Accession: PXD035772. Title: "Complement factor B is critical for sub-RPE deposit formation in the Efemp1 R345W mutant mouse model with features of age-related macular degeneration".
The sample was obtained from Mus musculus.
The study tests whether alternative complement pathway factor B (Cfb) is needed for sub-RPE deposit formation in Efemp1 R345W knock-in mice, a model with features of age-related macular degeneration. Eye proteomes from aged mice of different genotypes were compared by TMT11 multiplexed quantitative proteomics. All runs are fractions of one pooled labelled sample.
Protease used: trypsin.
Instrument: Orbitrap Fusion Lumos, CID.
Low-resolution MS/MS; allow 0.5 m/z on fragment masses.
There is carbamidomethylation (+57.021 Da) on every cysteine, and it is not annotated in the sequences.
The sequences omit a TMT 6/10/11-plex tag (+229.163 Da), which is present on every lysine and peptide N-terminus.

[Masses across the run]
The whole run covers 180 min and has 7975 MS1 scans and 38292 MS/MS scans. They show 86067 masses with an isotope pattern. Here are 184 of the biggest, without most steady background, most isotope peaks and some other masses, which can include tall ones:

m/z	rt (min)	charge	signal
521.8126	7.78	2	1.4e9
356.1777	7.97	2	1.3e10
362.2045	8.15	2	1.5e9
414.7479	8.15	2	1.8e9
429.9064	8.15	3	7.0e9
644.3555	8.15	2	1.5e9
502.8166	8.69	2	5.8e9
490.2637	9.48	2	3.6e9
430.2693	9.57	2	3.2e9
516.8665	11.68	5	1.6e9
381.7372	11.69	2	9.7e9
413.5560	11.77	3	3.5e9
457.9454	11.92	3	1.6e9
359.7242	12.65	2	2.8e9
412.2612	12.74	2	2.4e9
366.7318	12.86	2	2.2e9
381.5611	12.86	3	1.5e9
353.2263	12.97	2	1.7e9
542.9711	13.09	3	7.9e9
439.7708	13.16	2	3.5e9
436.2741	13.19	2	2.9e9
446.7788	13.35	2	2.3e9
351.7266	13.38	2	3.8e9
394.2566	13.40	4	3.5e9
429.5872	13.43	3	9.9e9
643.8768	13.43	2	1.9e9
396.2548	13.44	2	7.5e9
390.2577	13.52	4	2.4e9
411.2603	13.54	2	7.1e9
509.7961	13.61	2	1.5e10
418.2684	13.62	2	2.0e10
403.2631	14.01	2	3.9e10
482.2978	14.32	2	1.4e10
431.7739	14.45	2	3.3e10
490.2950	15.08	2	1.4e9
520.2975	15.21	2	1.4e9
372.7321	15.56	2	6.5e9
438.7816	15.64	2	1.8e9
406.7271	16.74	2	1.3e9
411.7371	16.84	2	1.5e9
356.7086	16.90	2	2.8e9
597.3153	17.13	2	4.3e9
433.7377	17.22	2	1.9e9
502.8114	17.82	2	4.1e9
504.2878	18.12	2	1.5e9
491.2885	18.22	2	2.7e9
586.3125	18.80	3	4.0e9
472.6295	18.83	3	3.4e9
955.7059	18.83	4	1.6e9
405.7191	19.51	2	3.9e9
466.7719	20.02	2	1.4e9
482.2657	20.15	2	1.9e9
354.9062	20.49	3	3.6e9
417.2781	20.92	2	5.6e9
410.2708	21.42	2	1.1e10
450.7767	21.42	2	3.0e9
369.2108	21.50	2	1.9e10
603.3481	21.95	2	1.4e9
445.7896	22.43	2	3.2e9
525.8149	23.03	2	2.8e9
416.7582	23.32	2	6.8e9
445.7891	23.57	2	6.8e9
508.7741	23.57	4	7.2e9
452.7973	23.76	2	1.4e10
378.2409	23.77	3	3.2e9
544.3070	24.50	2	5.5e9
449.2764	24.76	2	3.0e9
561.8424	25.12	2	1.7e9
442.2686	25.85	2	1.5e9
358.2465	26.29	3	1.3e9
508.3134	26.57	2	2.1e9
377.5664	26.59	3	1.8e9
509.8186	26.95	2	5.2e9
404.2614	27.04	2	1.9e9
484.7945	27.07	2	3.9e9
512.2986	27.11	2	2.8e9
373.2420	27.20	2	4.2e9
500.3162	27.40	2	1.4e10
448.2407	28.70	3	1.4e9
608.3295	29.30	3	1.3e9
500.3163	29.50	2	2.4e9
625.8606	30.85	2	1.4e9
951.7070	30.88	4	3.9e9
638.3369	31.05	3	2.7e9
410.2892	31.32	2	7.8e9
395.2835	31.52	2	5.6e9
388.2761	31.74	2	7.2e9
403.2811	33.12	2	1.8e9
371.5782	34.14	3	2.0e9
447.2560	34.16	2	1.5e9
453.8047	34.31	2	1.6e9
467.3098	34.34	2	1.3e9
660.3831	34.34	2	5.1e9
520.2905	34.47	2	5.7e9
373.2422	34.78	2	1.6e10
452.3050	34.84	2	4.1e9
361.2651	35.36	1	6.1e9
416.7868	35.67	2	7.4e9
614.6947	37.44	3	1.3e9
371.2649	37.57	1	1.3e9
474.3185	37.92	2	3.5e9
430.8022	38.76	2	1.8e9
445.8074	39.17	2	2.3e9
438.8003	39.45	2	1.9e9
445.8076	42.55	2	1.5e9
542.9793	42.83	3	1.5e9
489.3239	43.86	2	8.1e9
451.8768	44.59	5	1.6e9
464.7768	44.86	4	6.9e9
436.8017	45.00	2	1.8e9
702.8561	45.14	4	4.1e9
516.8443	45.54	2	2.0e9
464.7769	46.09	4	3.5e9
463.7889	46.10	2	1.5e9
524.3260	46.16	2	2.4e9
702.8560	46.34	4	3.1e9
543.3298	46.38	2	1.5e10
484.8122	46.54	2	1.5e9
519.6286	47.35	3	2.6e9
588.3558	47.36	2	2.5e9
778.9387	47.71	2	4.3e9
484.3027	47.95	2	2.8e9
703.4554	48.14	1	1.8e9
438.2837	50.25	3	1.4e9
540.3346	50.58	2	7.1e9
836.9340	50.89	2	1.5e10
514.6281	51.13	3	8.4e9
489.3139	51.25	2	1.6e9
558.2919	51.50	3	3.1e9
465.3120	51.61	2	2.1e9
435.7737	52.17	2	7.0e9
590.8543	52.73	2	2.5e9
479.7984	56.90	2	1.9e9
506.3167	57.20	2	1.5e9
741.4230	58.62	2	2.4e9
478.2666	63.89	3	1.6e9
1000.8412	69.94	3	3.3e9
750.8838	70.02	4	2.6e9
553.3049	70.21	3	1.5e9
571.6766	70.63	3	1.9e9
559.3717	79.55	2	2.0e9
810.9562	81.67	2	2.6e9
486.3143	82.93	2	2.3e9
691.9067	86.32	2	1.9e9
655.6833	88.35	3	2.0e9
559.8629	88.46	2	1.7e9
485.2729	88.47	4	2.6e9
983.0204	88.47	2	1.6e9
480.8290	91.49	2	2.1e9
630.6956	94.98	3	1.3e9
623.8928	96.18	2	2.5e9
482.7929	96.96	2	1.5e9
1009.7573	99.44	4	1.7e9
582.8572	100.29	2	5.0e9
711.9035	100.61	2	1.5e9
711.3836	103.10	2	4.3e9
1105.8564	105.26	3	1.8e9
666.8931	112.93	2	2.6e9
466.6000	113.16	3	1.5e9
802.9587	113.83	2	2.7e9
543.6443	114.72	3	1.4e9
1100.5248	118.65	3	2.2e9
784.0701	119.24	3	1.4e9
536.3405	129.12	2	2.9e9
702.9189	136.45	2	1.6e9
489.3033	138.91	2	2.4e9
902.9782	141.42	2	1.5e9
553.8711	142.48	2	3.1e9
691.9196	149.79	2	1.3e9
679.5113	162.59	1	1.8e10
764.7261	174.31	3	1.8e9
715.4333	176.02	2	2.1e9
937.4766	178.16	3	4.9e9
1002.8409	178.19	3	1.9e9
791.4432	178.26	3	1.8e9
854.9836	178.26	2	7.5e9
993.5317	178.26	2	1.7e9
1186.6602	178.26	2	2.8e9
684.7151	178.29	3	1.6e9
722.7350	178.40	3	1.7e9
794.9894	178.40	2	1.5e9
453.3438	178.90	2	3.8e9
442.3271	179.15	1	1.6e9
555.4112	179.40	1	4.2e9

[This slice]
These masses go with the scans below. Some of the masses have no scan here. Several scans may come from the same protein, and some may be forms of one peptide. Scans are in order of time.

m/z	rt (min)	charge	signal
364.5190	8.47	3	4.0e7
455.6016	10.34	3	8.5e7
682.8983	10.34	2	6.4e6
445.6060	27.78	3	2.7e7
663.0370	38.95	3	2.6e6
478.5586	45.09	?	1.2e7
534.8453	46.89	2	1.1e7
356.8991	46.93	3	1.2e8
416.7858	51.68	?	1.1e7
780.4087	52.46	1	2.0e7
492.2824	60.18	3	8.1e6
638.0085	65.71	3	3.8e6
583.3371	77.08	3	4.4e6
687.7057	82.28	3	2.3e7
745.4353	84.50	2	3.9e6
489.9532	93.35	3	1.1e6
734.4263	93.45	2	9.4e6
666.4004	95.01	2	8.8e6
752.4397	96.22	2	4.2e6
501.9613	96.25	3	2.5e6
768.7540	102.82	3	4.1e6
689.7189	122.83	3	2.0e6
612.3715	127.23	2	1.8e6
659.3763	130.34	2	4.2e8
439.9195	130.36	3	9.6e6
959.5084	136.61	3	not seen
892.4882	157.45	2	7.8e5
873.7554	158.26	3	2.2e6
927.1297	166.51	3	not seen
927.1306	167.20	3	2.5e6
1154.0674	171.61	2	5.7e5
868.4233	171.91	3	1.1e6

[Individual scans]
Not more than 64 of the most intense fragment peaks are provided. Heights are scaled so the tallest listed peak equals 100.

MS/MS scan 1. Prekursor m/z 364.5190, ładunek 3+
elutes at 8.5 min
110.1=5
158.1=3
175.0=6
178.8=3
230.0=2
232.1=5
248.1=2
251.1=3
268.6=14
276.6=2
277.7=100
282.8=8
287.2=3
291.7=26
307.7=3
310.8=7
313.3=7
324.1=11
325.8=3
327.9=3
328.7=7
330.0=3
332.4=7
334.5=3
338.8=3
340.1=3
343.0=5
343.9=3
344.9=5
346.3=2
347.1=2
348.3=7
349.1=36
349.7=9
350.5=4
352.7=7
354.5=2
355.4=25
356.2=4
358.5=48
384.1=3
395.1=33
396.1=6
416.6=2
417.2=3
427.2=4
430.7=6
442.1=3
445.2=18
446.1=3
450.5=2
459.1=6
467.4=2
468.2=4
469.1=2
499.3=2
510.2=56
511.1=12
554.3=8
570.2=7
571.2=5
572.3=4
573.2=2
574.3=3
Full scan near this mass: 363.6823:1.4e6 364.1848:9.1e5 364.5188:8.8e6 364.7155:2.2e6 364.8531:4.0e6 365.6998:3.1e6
Fragment assignments:
110.1 Imm-H
175.0 y1
232.1 y2
291.7 b3^2
324.1 y5^2
349.1 b4^2
358.5 precursor-18^3
395.1 y3
396.1 y3 isotope
417.2 a2
427.2 b2-18
445.2 b2
446.1 b2 isotope
510.2 y4
511.1 y4 isotope
554.3 a3
ID: QSHDYGR
How sure: 99%

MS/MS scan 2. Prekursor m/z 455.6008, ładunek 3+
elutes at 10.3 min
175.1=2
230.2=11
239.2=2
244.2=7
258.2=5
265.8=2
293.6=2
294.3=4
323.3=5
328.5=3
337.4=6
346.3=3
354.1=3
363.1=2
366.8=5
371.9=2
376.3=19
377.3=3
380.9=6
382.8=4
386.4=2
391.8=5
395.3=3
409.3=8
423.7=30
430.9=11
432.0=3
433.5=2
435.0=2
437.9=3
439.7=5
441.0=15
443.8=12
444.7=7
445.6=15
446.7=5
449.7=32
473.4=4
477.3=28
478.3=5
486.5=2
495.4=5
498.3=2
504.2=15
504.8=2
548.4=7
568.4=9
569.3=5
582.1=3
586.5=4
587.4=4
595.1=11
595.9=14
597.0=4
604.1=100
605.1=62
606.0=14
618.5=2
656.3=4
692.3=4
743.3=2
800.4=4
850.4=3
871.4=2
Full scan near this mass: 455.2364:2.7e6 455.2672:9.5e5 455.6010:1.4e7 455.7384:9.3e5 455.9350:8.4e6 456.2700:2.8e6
Fragment assignments:
376.3 y1
377.3 y1 isotope
386.4 b1
449.7 precursor-18^3
477.3 y2
478.3 y2 isotope
548.4 y3
568.4 b3-18
586.5 b3
692.3 y5
850.4 y7
ID: REASSGATK
How sure: 99%

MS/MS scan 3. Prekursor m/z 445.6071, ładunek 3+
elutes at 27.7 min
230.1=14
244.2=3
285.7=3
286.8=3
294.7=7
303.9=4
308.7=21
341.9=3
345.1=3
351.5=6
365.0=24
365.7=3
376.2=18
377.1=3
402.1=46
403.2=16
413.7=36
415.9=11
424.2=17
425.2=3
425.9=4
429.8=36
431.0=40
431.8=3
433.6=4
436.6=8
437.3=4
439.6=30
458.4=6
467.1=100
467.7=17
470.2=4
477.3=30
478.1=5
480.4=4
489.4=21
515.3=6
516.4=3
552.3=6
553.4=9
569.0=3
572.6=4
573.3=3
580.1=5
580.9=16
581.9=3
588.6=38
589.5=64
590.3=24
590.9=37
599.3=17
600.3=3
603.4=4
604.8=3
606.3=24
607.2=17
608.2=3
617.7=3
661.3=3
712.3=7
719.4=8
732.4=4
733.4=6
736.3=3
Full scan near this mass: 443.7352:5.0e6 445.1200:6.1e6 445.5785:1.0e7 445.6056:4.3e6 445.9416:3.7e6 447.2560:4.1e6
Fragment assignments:
308.7 b3^2
365.0 b4^2
376.2 y1
377.1 y1 isotope
415.9 y5-18^2
429.8 b5^2
439.6 precursor-18^3
477.3 y2
478.1 y2 isotope
599.3 b3-17
600.3 b3-17 isotope
606.3 y3
719.4 y4
ID: RTELETK
How sure: 95%

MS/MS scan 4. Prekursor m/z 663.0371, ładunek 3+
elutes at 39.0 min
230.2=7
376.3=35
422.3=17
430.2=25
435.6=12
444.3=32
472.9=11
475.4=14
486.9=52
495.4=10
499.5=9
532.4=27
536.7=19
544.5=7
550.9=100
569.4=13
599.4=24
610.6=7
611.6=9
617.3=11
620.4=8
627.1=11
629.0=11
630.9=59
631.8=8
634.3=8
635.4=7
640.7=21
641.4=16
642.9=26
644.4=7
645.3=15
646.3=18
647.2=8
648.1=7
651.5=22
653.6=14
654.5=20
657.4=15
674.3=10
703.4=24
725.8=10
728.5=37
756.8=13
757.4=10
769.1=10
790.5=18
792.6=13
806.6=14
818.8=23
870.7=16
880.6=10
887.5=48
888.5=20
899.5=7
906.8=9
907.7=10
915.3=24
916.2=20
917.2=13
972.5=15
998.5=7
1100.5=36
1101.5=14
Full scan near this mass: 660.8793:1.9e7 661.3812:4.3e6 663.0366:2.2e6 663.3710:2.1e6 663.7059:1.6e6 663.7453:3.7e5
Fragment assignments:
376.3 y1
422.3 b5^2
444.3 y7^2
475.4 y2
486.9 b6^2
532.4 y3
550.9 b7^2
599.4 b8^2 or a3
642.9 b9^2
646.3 y4
647.2 y4 isotope
703.4 y5
728.5 b11^2
756.8 b12^2
790.5 y6
806.6 b13^2
887.5 y7
888.5 y7 isotope
972.5 b6
998.5 y8-17
1100.5 b7
1101.5 b7 isotope
ID: RQLSEEQPSGNGVK
How sure: 99%

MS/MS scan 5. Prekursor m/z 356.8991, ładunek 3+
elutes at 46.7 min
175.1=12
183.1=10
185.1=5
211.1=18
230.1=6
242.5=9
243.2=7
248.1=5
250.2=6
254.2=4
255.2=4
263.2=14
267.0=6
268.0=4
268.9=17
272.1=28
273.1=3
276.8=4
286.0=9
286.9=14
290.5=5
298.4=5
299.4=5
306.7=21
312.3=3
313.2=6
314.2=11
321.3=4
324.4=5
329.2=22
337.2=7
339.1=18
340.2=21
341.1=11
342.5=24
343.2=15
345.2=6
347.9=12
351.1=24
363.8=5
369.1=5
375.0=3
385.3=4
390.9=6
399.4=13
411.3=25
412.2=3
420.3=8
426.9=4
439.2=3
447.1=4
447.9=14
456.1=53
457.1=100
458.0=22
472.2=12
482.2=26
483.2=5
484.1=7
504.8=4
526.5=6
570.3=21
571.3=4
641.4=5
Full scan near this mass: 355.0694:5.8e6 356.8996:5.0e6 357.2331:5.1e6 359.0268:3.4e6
Fragment assignments:
175.1 y1
250.2 y4^2
272.1 y2
306.7 y5^2
343.2 b1
351.1 precursor-18^3
399.4 b5^2
447.9 b6^2
457.1 b2
458.0 b2 isotope
482.2 y4-17
483.2 y4-17 isotope
570.3 b3
571.3 b3 isotope
641.4 b4
ID: LNLARPR
How sure: 85%

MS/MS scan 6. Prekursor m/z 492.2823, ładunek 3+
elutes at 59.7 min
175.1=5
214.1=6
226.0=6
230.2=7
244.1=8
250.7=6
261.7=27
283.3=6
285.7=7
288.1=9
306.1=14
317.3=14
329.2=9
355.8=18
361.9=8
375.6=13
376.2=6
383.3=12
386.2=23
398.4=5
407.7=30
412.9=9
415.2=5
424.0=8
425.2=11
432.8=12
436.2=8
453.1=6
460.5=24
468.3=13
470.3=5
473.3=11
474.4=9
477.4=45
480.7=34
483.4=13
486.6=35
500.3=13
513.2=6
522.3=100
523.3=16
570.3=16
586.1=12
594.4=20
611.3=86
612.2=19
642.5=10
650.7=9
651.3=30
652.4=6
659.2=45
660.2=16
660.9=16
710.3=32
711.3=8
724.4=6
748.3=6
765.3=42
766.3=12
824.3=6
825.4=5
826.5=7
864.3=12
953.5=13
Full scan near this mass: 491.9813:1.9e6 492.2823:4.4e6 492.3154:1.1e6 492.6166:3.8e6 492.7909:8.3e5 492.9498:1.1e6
Fragment assignments:
175.1 y1
261.7 y4^2
288.1 y2
317.3 y5-18^2
329.2 b1
355.8 b5^2
383.3 y6^2
386.2 b2
412.9 b6^2
425.2 y3
432.8 y7^2
468.3 b7-18^2
477.4 b7^2
486.6 precursor-18^3
522.3 y4
523.3 y4 isotope
594.4 b9^2
611.3 b4
612.2 b4 isotope
650.7 b10^2
651.3 y5
652.4 y5 isotope
710.3 b5
711.3 b5 isotope
748.3 y6-17
765.3 y6
766.3 y6 isotope
824.3 b6
864.3 y7
953.5 b7
ID: VGPQVNEPHIR
How sure: 99%

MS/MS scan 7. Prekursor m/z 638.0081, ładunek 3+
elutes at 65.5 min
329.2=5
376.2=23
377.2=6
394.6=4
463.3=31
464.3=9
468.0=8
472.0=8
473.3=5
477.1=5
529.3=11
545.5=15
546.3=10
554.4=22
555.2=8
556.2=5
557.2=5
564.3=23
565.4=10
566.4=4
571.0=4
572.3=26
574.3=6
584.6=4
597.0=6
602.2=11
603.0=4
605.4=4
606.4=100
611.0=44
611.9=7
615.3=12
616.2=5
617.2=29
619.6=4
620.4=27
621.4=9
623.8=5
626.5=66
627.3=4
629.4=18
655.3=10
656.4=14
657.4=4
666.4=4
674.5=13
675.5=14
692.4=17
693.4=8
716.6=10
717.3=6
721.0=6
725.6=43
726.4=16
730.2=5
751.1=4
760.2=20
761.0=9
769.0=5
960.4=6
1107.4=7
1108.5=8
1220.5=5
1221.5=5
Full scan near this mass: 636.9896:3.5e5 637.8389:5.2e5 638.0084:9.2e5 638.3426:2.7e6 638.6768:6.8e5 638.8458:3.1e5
Fragment assignments:
376.2 y1
377.2 y1 isotope
463.3 y2
464.3 y2 isotope
472.0 b7-18^2
529.3 b3
545.5 b8-18^2
554.4 b8^2
564.3 y3
565.4 y3 isotope
611.0 b9^2
692.4 y4
693.4 y4 isotope
716.6 b11-18^2
725.6 b11^2
960.4 b7
1107.4 b8
1220.5 b9
ID: EVASNTEM[+15.9949]IQTSK
How sure: 99%

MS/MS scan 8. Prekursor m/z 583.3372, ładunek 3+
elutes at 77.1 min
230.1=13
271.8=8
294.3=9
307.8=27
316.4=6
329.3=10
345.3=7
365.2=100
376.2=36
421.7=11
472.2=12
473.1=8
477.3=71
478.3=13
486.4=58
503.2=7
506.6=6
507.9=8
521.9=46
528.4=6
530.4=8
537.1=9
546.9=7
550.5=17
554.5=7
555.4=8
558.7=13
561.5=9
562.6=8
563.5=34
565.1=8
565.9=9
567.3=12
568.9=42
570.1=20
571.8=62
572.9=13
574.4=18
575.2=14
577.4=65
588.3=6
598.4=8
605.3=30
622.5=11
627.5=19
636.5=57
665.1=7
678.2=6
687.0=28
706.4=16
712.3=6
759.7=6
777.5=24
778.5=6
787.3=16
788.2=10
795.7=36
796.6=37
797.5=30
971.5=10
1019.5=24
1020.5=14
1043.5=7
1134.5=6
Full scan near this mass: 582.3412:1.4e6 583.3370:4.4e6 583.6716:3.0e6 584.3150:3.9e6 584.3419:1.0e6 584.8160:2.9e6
Fragment assignments:
307.8 b3^2
365.2 b4^2
376.2 y1
421.7 b5^2
477.3 y2
478.3 y2 isotope
486.4 b6^2
521.9 b7^2
563.5 b8-18^2
577.4 precursor-18^3
588.3 y3-17
605.3 y3
627.5 b9-18^2
636.5 b9^2
687.0 b10^2
706.4 y4
712.3 b4-17
777.5 y5
778.5 y5 isotope
971.5 b6
1019.5 y7
1020.5 y7 isotope
1134.5 y8
ID: IRDDLEATQTK
How sure: 99%

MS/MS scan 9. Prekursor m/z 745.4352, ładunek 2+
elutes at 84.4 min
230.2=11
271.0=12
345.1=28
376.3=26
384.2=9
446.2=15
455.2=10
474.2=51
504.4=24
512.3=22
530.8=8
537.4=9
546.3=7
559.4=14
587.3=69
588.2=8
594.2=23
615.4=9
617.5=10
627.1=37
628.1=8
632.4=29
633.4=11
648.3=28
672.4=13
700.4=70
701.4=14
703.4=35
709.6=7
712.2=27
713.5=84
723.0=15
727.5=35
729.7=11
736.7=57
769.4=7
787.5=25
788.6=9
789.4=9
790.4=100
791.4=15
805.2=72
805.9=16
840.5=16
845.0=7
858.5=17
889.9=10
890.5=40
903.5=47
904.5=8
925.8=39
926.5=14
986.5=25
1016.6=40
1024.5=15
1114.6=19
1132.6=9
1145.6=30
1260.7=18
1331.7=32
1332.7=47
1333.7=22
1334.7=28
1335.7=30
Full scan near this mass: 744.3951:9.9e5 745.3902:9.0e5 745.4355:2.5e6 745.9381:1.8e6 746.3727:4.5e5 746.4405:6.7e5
Fragment assignments:
345.1 b1
376.3 y1
446.2 a2
474.2 b2
504.4 y2
559.4 a3
587.3 b3
588.2 b3 isotope
615.4 y3-17
632.4 y3
633.4 y3 isotope
672.4 a4
700.4 b4
701.4 b4 isotope
703.4 y4
736.7 precursor-18^2
769.4 b5-18
787.5 b5
788.6 b5 isotope
790.4 y5
791.4 y5 isotope
840.5 b6-18
858.5 b6
903.5 y6
904.5 y6 isotope
986.5 b7
1016.6 y7
1114.6 b8
1145.6 y8
ID: DELISAQQK
How sure: 99%

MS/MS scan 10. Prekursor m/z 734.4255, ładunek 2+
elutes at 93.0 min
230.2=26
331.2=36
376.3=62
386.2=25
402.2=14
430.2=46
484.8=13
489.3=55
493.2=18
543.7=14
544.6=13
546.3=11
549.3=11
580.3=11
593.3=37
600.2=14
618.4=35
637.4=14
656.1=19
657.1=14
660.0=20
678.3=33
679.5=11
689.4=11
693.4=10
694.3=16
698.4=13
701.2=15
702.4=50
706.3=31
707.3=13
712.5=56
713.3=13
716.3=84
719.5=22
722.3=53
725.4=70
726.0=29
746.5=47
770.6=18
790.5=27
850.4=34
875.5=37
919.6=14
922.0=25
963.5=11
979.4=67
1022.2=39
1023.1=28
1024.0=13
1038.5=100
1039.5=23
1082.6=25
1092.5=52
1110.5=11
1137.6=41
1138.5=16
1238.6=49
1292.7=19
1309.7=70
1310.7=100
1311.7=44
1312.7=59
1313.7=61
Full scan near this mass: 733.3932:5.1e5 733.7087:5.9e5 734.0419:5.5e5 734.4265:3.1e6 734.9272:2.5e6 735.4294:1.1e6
Fragment assignments:
331.2 b1
376.3 y1
402.2 a2
430.2 b2
489.3 y2
593.3 b3
618.4 y3
694.3 a4
722.3 b4
725.4 precursor-18^2
746.5 y4
850.4 b5
875.5 y5
979.4 b6
1038.5 y6
1039.5 y6 isotope
1092.5 b7
1137.6 y7
1138.5 y7 isotope
ID: TVYEQELK
How sure: 99%

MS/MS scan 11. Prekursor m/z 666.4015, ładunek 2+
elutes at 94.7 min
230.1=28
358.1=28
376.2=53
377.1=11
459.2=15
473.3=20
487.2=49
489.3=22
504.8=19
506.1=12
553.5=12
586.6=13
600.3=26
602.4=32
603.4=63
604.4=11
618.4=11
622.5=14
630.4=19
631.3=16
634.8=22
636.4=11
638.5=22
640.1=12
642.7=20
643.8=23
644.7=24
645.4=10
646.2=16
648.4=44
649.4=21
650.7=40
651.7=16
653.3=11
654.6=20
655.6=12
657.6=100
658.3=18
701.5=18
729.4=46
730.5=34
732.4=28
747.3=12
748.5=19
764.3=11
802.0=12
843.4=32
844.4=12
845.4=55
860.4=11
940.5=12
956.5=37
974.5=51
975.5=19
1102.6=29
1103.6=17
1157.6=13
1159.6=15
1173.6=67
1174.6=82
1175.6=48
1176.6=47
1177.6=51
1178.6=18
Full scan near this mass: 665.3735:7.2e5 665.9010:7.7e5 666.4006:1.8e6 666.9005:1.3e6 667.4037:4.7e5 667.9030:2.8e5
Fragment assignments:
358.1 b1
376.2 y1
377.1 y1 isotope
459.2 a2
487.2 b2
489.3 y2
600.3 b3
603.4 y3
604.4 y3 isotope
657.6 precursor-18^2
729.4 b4
732.4 y4
843.4 b5
844.4 b5 isotope
845.4 y5
956.5 b6
974.5 y6
975.5 y6 isotope
ID: QELENLK
How sure: 99%

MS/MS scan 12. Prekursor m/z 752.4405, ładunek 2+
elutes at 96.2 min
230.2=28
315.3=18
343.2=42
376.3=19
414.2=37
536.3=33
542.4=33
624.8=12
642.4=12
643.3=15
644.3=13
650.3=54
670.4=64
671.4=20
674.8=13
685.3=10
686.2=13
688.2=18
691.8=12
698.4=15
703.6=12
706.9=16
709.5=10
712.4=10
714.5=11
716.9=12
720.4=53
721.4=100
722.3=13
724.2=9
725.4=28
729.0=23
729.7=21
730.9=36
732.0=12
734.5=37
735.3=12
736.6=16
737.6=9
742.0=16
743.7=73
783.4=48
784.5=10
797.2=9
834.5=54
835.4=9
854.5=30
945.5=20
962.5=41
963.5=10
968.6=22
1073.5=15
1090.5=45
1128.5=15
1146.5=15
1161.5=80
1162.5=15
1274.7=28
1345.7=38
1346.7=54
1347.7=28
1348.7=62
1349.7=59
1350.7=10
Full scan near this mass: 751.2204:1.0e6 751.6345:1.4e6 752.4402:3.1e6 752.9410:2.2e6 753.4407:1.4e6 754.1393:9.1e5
Fragment assignments:
315.3 a1
343.2 b1
376.3 y1
414.2 b2
536.3 y2
542.4 b3
642.4 a4
650.3 y3
670.4 b4
671.4 b4 isotope
721.4 y4
722.3 y4 isotope
743.7 precursor-18^2
783.4 b5
784.5 b5 isotope
834.5 y5
835.4 y5 isotope
854.5 b6
945.5 y6-17
962.5 y6
963.5 y6 isotope
968.6 b7
1073.5 y7-17
1090.5 y7
1128.5 b8
1161.5 y8
1162.5 y8 isotope
ID: LAQQIANCK
How sure: 99%

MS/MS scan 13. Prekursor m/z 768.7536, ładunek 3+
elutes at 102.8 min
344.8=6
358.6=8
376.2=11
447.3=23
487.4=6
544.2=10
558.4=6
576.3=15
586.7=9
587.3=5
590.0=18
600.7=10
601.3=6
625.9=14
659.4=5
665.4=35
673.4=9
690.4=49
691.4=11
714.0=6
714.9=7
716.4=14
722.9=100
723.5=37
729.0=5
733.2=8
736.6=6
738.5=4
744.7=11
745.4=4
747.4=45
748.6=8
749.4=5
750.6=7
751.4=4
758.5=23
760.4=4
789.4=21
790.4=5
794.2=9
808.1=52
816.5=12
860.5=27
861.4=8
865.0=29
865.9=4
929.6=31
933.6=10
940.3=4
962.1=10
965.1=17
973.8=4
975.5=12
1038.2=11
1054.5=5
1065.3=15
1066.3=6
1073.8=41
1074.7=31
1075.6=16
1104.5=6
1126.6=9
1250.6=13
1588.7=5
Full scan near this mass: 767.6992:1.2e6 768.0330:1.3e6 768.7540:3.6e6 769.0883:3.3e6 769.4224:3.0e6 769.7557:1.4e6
Fragment assignments:
358.6 b2^2
376.2 y1
447.3 y2
487.4 b4^2
558.4 y3-18
576.3 y3
587.3 b1
665.4 b8^2
673.4 y4-17
690.4 y4
691.4 y4 isotope
714.0 b9-18^2
716.4 b2
722.9 b9^2
758.5 b10^2
789.4 y5
790.4 y5 isotope
808.1 b11^2
860.5 y6
861.4 y6 isotope
865.0 b12^2
929.6 b13^2
965.1 b14^2
975.5 y7
1104.5 y8
1588.7 y13
ID: KEPCGGLEDAVNEAK
How sure: 99%

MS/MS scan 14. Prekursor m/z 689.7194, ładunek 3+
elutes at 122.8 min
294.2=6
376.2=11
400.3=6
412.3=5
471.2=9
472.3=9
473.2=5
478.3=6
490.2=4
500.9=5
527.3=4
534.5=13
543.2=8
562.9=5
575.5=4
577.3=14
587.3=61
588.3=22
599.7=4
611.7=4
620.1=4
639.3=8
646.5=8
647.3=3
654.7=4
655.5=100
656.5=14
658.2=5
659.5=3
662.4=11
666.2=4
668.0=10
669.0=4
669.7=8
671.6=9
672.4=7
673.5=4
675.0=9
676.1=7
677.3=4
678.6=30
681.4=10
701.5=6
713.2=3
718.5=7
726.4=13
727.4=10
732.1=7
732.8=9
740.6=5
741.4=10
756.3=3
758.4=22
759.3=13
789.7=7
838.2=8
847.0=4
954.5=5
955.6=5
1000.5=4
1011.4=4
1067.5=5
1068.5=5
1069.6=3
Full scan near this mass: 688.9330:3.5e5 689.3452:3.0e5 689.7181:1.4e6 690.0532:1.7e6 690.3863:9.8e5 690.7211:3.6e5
Fragment assignments:
376.2 y1
400.3 b2
471.2 b3
500.9 y8^2
534.5 b9^2
562.9 b10^2
587.3 y3
588.3 y3 isotope
639.3 b5
646.5 b12-18^2
655.5 b12^2
671.6 y11^2
675.0 b13-18^2
701.5 y4
726.4 b6
758.4 y5
759.3 y5 isotope
954.5 b8
1000.5 y8
1067.5 b9
ID: GIAPASPMLGNAGNPNK
How sure: 99%

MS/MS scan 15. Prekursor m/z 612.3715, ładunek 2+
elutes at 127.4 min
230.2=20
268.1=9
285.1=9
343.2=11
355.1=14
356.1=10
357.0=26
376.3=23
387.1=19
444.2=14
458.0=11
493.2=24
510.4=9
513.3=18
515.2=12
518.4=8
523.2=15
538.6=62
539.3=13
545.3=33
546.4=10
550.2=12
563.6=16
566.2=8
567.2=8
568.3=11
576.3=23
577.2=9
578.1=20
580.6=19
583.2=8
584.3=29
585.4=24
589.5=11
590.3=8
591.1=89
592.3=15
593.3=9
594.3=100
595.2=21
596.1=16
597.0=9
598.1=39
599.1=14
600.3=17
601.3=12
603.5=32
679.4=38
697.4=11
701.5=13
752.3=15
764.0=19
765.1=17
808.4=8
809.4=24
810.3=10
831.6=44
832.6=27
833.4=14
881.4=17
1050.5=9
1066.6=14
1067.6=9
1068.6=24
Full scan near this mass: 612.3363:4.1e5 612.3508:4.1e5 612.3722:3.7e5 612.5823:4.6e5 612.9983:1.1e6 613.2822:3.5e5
Fragment assignments: none
ID: unassigned

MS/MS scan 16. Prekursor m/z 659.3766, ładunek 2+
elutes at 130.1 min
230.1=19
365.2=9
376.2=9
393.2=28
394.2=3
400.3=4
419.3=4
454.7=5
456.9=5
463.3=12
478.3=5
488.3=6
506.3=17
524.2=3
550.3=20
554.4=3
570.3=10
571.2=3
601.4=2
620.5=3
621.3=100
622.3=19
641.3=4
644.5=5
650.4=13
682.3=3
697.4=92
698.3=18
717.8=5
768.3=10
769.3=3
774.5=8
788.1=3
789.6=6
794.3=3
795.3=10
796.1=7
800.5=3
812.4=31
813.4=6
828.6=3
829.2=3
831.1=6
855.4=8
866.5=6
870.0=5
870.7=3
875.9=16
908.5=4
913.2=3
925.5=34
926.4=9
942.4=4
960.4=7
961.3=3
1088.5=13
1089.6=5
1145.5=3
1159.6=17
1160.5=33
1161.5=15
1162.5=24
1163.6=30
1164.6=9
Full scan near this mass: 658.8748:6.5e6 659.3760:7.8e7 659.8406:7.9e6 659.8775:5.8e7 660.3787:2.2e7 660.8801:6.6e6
Fragment assignments:
365.2 a1
376.2 y1
393.2 b1
394.2 b1 isotope
463.3 y2
478.3 a2
488.3 b2-18
506.3 b2
550.3 y3
621.3 b3
622.3 b3 isotope
650.4 precursor-18^2
697.4 y4
698.3 y4 isotope
768.3 b4
769.3 b4 isotope
795.3 y5-17
812.4 y5
813.4 y5 isotope
855.4 b5
908.5 y6-17
925.5 y6
926.4 y6 isotope
942.4 b6
ID: YLDFSSK
How sure: 99%

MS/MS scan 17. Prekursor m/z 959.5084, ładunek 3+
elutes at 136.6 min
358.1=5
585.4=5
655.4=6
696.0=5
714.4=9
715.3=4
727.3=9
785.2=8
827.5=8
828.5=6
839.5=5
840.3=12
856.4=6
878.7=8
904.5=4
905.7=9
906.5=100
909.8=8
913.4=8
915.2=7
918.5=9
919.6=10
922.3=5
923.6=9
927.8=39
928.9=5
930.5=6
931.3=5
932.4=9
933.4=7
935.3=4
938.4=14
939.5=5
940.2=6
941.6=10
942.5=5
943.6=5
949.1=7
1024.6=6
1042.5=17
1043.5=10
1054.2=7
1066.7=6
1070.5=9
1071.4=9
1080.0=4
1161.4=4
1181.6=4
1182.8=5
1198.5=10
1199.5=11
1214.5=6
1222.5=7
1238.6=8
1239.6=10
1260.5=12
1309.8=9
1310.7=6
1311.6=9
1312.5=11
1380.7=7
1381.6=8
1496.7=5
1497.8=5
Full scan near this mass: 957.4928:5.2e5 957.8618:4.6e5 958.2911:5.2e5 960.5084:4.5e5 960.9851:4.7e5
Fragment assignments:
358.1 b1
585.4 b3
714.4 b4
715.3 b4 isotope
727.3 y6
827.5 b5
828.5 b5 isotope
856.4 y7
918.5 y17^2
938.4 b6-17
939.5 b6-17 isotope
1024.6 b7-18
1042.5 b7
1043.5 b7 isotope
1070.5 y9
1198.5 y10
1238.6 b9
1260.5 y23^2
1309.8 b10
1310.7 b10 isotope
1311.6 y11
1380.7 b11
1496.7 y13
1497.8 y13 isotope
ID: QVQELQSPVAAGQLQLTETEANHR
How sure: 99%

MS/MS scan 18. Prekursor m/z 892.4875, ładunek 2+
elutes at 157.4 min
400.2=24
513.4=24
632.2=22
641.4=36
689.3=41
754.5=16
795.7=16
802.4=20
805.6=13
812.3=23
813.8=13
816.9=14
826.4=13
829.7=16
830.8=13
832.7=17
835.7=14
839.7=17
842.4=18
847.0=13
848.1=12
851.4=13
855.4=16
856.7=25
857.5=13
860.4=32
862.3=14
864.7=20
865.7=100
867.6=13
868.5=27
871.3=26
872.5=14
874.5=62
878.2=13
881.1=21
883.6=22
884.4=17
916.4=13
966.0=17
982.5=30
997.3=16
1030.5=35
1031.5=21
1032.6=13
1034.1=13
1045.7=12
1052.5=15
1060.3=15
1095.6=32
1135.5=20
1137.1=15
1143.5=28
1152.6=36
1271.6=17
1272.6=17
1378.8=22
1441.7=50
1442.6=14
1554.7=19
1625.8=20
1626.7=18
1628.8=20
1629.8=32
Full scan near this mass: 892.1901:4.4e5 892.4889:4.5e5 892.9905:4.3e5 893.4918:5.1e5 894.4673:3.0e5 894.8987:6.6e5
Fragment assignments:
400.2 b2
513.4 b3
632.2 y5
641.4 b4
689.3 y6
754.5 b5
802.4 y7
868.5 b6
883.6 precursor-18^2
916.4 y8
982.5 b7
1030.5 y9
1031.5 y9 isotope
1095.6 b8
1143.5 y10
1152.6 b9
1271.6 y11
1272.6 y11 isotope
1378.8 b11
1441.7 y13
1442.6 y13 isotope
ID: LGLQLNNLGPEACR
How sure: 99%

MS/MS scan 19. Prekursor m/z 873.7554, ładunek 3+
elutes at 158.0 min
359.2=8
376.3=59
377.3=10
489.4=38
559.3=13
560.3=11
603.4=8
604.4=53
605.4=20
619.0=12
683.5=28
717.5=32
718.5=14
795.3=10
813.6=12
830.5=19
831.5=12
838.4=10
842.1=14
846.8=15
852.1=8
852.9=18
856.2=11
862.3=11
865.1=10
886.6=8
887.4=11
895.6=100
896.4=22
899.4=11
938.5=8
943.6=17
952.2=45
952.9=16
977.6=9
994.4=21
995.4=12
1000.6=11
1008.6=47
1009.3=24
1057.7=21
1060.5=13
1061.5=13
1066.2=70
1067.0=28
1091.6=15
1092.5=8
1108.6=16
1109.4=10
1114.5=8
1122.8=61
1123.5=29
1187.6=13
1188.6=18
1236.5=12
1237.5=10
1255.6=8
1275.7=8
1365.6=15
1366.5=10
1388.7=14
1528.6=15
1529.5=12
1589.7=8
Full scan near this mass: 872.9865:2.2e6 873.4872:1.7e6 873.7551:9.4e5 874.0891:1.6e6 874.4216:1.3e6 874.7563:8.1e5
Fragment assignments:
376.3 y1
377.3 y1 isotope
489.4 y2
604.4 y3
605.4 y3 isotope
619.0 b8^2 or y8-18^2
683.5 b9^2 or y9-18^2
717.5 y4
718.5 y4 isotope
795.3 b4
813.6 y11^2
830.5 y5
831.5 y5 isotope
886.6 b12-18^2
895.6 b12^2
952.2 b13^2
977.6 y6
994.4 b6
995.4 b6 isotope
1008.6 b14^2
1066.2 b15^2
1091.6 y7
1092.5 y7 isotope
1122.8 b16^2
1236.5 b8
1237.5 b8 isotope
1365.6 b9
1366.5 b9 isotope
1528.6 b10
1529.5 b10 isotope
ID: CEM[+15.9949]EAQNQEYNM[+15.9949]LLDIK
How sure: 99%

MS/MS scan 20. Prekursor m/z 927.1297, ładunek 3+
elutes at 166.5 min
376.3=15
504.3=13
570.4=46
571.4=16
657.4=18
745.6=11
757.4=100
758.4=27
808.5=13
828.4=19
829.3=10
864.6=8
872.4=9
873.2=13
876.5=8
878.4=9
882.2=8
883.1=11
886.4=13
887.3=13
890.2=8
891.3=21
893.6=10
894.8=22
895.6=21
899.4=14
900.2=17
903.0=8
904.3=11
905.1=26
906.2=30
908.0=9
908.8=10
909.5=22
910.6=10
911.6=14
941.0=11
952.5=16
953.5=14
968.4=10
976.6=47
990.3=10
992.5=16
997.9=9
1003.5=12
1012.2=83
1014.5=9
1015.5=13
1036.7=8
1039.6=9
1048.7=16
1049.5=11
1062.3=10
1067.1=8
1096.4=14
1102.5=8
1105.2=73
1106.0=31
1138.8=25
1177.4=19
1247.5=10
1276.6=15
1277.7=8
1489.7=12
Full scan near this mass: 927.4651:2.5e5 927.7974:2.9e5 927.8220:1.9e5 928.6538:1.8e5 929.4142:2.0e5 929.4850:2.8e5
Fragment assignments:
504.3 y4
745.6 b12^2
757.4 y7
758.4 y7 isotope
808.5 b5
828.4 y8
829.3 y8 isotope
894.8 y17^2
899.4 y9
941.0 b15^2
976.6 b16^2
992.5 b7
1012.2 b17^2
1014.5 y10
1138.8 b20^2
1276.6 b10
1277.7 b10 isotope
1489.7 b12
ID: EFSSQLAGQVNVEM[+15.9949]DAAPGVDLTR
How sure: 90%

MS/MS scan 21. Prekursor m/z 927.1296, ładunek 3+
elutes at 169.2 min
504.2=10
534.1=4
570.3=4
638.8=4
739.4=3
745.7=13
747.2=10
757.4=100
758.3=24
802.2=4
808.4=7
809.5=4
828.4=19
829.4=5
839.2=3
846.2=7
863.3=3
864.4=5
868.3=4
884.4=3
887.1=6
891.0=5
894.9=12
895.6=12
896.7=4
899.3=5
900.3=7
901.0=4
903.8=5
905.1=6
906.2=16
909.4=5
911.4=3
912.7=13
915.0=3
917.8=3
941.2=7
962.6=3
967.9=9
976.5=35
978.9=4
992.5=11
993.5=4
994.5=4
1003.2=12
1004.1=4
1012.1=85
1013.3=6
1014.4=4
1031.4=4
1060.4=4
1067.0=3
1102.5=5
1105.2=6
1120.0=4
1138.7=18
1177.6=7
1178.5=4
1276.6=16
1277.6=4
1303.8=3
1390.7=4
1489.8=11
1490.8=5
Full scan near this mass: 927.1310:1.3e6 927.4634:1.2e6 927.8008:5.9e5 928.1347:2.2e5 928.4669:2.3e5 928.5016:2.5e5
Same precursor as scan 20, but 3 min later. Recurring here: that scan's b12^2, b16^2, b17^2, b20^2, y4, y7, y8 and y17^2.
Fragment assignments:
504.2 y4
739.4 y7-18
745.7 b12^2
757.4 y7
758.3 y7 isotope
808.4 b5
809.5 b5 isotope
828.4 y8
829.4 y8 isotope
894.9 y17^2
967.9 b16-18^2 or b16-17^2
976.5 b16^2
992.5 b7
993.5 b7 isotope
1003.2 b17-18^2
1012.1 b17^2
1138.7 b20^2
1177.6 b9
1178.5 b9 isotope
1276.6 b10
1277.6 b10 isotope
1390.7 b11
1489.8 b12
1490.8 b12 isotope
ID: EFSSQLAGQVNVEM[+15.9949]DAAPGVDLTR
How sure: 90%

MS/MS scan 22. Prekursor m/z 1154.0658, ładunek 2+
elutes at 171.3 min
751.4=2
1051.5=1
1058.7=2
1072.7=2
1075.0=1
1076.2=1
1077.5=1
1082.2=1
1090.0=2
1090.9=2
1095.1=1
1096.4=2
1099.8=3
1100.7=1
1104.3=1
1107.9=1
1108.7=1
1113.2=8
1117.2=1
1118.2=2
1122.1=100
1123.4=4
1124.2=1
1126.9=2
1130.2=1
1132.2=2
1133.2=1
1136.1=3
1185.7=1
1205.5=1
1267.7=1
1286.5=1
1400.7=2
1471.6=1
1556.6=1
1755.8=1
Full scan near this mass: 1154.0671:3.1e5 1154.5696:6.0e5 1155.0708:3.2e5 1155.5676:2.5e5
Fragment assignments:
1122.1 b8
1400.7 y13
ID: LQW[+31.9898]M[+15.9949]AGGTFTGEALQYTR
How sure: 40%

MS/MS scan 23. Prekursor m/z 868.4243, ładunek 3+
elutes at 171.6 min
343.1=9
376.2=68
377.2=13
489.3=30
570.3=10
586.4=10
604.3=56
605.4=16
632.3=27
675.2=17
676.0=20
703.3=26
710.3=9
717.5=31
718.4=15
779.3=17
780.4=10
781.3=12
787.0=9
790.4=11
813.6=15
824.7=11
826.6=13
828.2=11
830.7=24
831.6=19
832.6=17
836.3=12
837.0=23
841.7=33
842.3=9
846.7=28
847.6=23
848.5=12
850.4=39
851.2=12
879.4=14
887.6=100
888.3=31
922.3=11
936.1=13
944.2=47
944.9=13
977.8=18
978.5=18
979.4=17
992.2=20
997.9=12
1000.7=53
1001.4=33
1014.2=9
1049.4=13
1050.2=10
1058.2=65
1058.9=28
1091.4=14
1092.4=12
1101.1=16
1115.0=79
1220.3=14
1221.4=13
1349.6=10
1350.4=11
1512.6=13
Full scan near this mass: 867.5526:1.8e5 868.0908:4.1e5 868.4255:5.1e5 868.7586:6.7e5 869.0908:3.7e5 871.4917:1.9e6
Compared with scan 19, this peptide measures about 15.99 Da lighter. The peaks in common include scan 19's y1, y2, y3, y4, y5 and y7. Moved by the same mass: scan 19's b4 to 779.3, b6 to 978.5, b8 to 1220.3, b9 to 1349.6, b10 to 1512.6.
Fragment assignments:
376.2 y1
377.2 y1 isotope
489.3 y2
586.4 y3-18
604.3 y3
605.4 y3 isotope
632.3 b3-18
675.2 b9^2
717.5 y4
718.4 y4 isotope
779.3 b4
780.4 b4 isotope
830.7 y5
850.4 b5
851.2 b5 isotope
887.6 b12^2
944.2 b13^2
977.8 y14^2 or y6
978.5 b6
1000.7 b14^2
1058.2 b15^2
1091.4 y7
1115.0 b16^2
1220.3 b8
1221.4 b8 isotope
1349.6 b9
1512.6 b10
ID: CEMEAQNQEYNM[+15.9949]LLDIK
How sure: 99%

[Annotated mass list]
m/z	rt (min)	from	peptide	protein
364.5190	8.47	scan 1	QSHDYGR	Aldh3a1
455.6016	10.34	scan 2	REASSGATK	Col6a1
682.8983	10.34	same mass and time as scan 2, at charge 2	REASSGATK	Col6a1
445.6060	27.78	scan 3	RTELETK	Krt80 (or a close relative)
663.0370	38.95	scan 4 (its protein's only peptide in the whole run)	RQLSEEQPSGNGVK	Pcif1 (rests on one peptide)
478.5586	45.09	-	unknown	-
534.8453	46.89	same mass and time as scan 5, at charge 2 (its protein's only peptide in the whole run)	LNLARPR	Cilp2 (rests on one peptide)
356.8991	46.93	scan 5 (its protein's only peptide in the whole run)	LNLARPR	Cilp2 (rests on one peptide)
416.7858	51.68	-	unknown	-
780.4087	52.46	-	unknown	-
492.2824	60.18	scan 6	VGPQVNEPHIR	Col6a1
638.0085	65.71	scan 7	EVASNTEM[+15.9949]IQTSK	Krt15 (or a close relative)
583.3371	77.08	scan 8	IRDDLEATQTK	Akap9
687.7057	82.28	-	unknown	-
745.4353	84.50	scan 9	DELISAQQK	Akap9
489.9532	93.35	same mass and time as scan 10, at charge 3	TVYEQELK	Krt80 (or a close relative)
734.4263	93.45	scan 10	TVYEQELK	Krt80 (or a close relative)
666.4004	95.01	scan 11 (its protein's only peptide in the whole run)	QELENLK	Cnot10 (or a close relative) (rests on one peptide)
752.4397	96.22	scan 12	LAQQIANCK	Mid1
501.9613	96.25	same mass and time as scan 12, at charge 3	LAQQIANCK	Mid1
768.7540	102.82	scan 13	KEPCGGLEDAVNEAK	Col6a1
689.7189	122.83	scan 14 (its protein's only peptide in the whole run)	GIAPASPMLGNAGNPNK	Mark3 (rests on one peptide)
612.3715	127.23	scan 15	unknown	-
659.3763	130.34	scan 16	YLDFSSK	Prph2
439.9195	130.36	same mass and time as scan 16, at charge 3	YLDFSSK	Prph2
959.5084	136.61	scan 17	QVQELQSPVAAGQLQLTETEANHR	Akap9
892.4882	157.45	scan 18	LGLQLNNLGPEACR	Nlrx1
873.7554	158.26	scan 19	CEM[+15.9949]EAQNQEYNM[+15.9949]LLDIK	Krt15 (or a close relative)
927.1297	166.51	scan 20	EFSSQLAGQVNVEM[+15.9949]DAAPGVDLTR	Krt15 (or a close relative)
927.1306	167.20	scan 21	EFSSQLAGQVNVEM[+15.9949]DAAPGVDLTR	Krt15 (or a close relative)
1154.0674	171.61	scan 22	LQW[+31.9898]M[+15.9949]AGGTFTGEALQYTR (only a guess)	Col6a1, if the peptide is right
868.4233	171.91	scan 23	CEMEAQNQEYNM[+15.9949]LLDIK	Krt15 (or a close relative)

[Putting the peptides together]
- Scans 2, 6 and 13: 3 peptides of Collagen alpha-1(VI) chain (Col6a1, Q04857). These scans cover residues 165-179, 925-933 and 971-981 of its 1025 residues. Scan 22 may belong here too.
- Scans 3 and 10: 2 peptides of Keratin, type II cytoskeletal 80 (Krt80, Q0VBK2). These scans cover residues 199-205 and 218-225 of its 452 residues.
- Scans 7, 19, 20, 21 and 23: 3 peptides of Keratin, type I cytoskeletal 15 (Krt15, Q61414). These scans cover residues 243-266, 300-312 and 373-389 of its 452 residues.
- Scans 8, 9 and 17: 3 peptides of A kinase anchor protein 9 (Akap9, E9QQ10). These scans cover residues 835-845, 1095-1103 and 1283-1306 of its 3779 residues.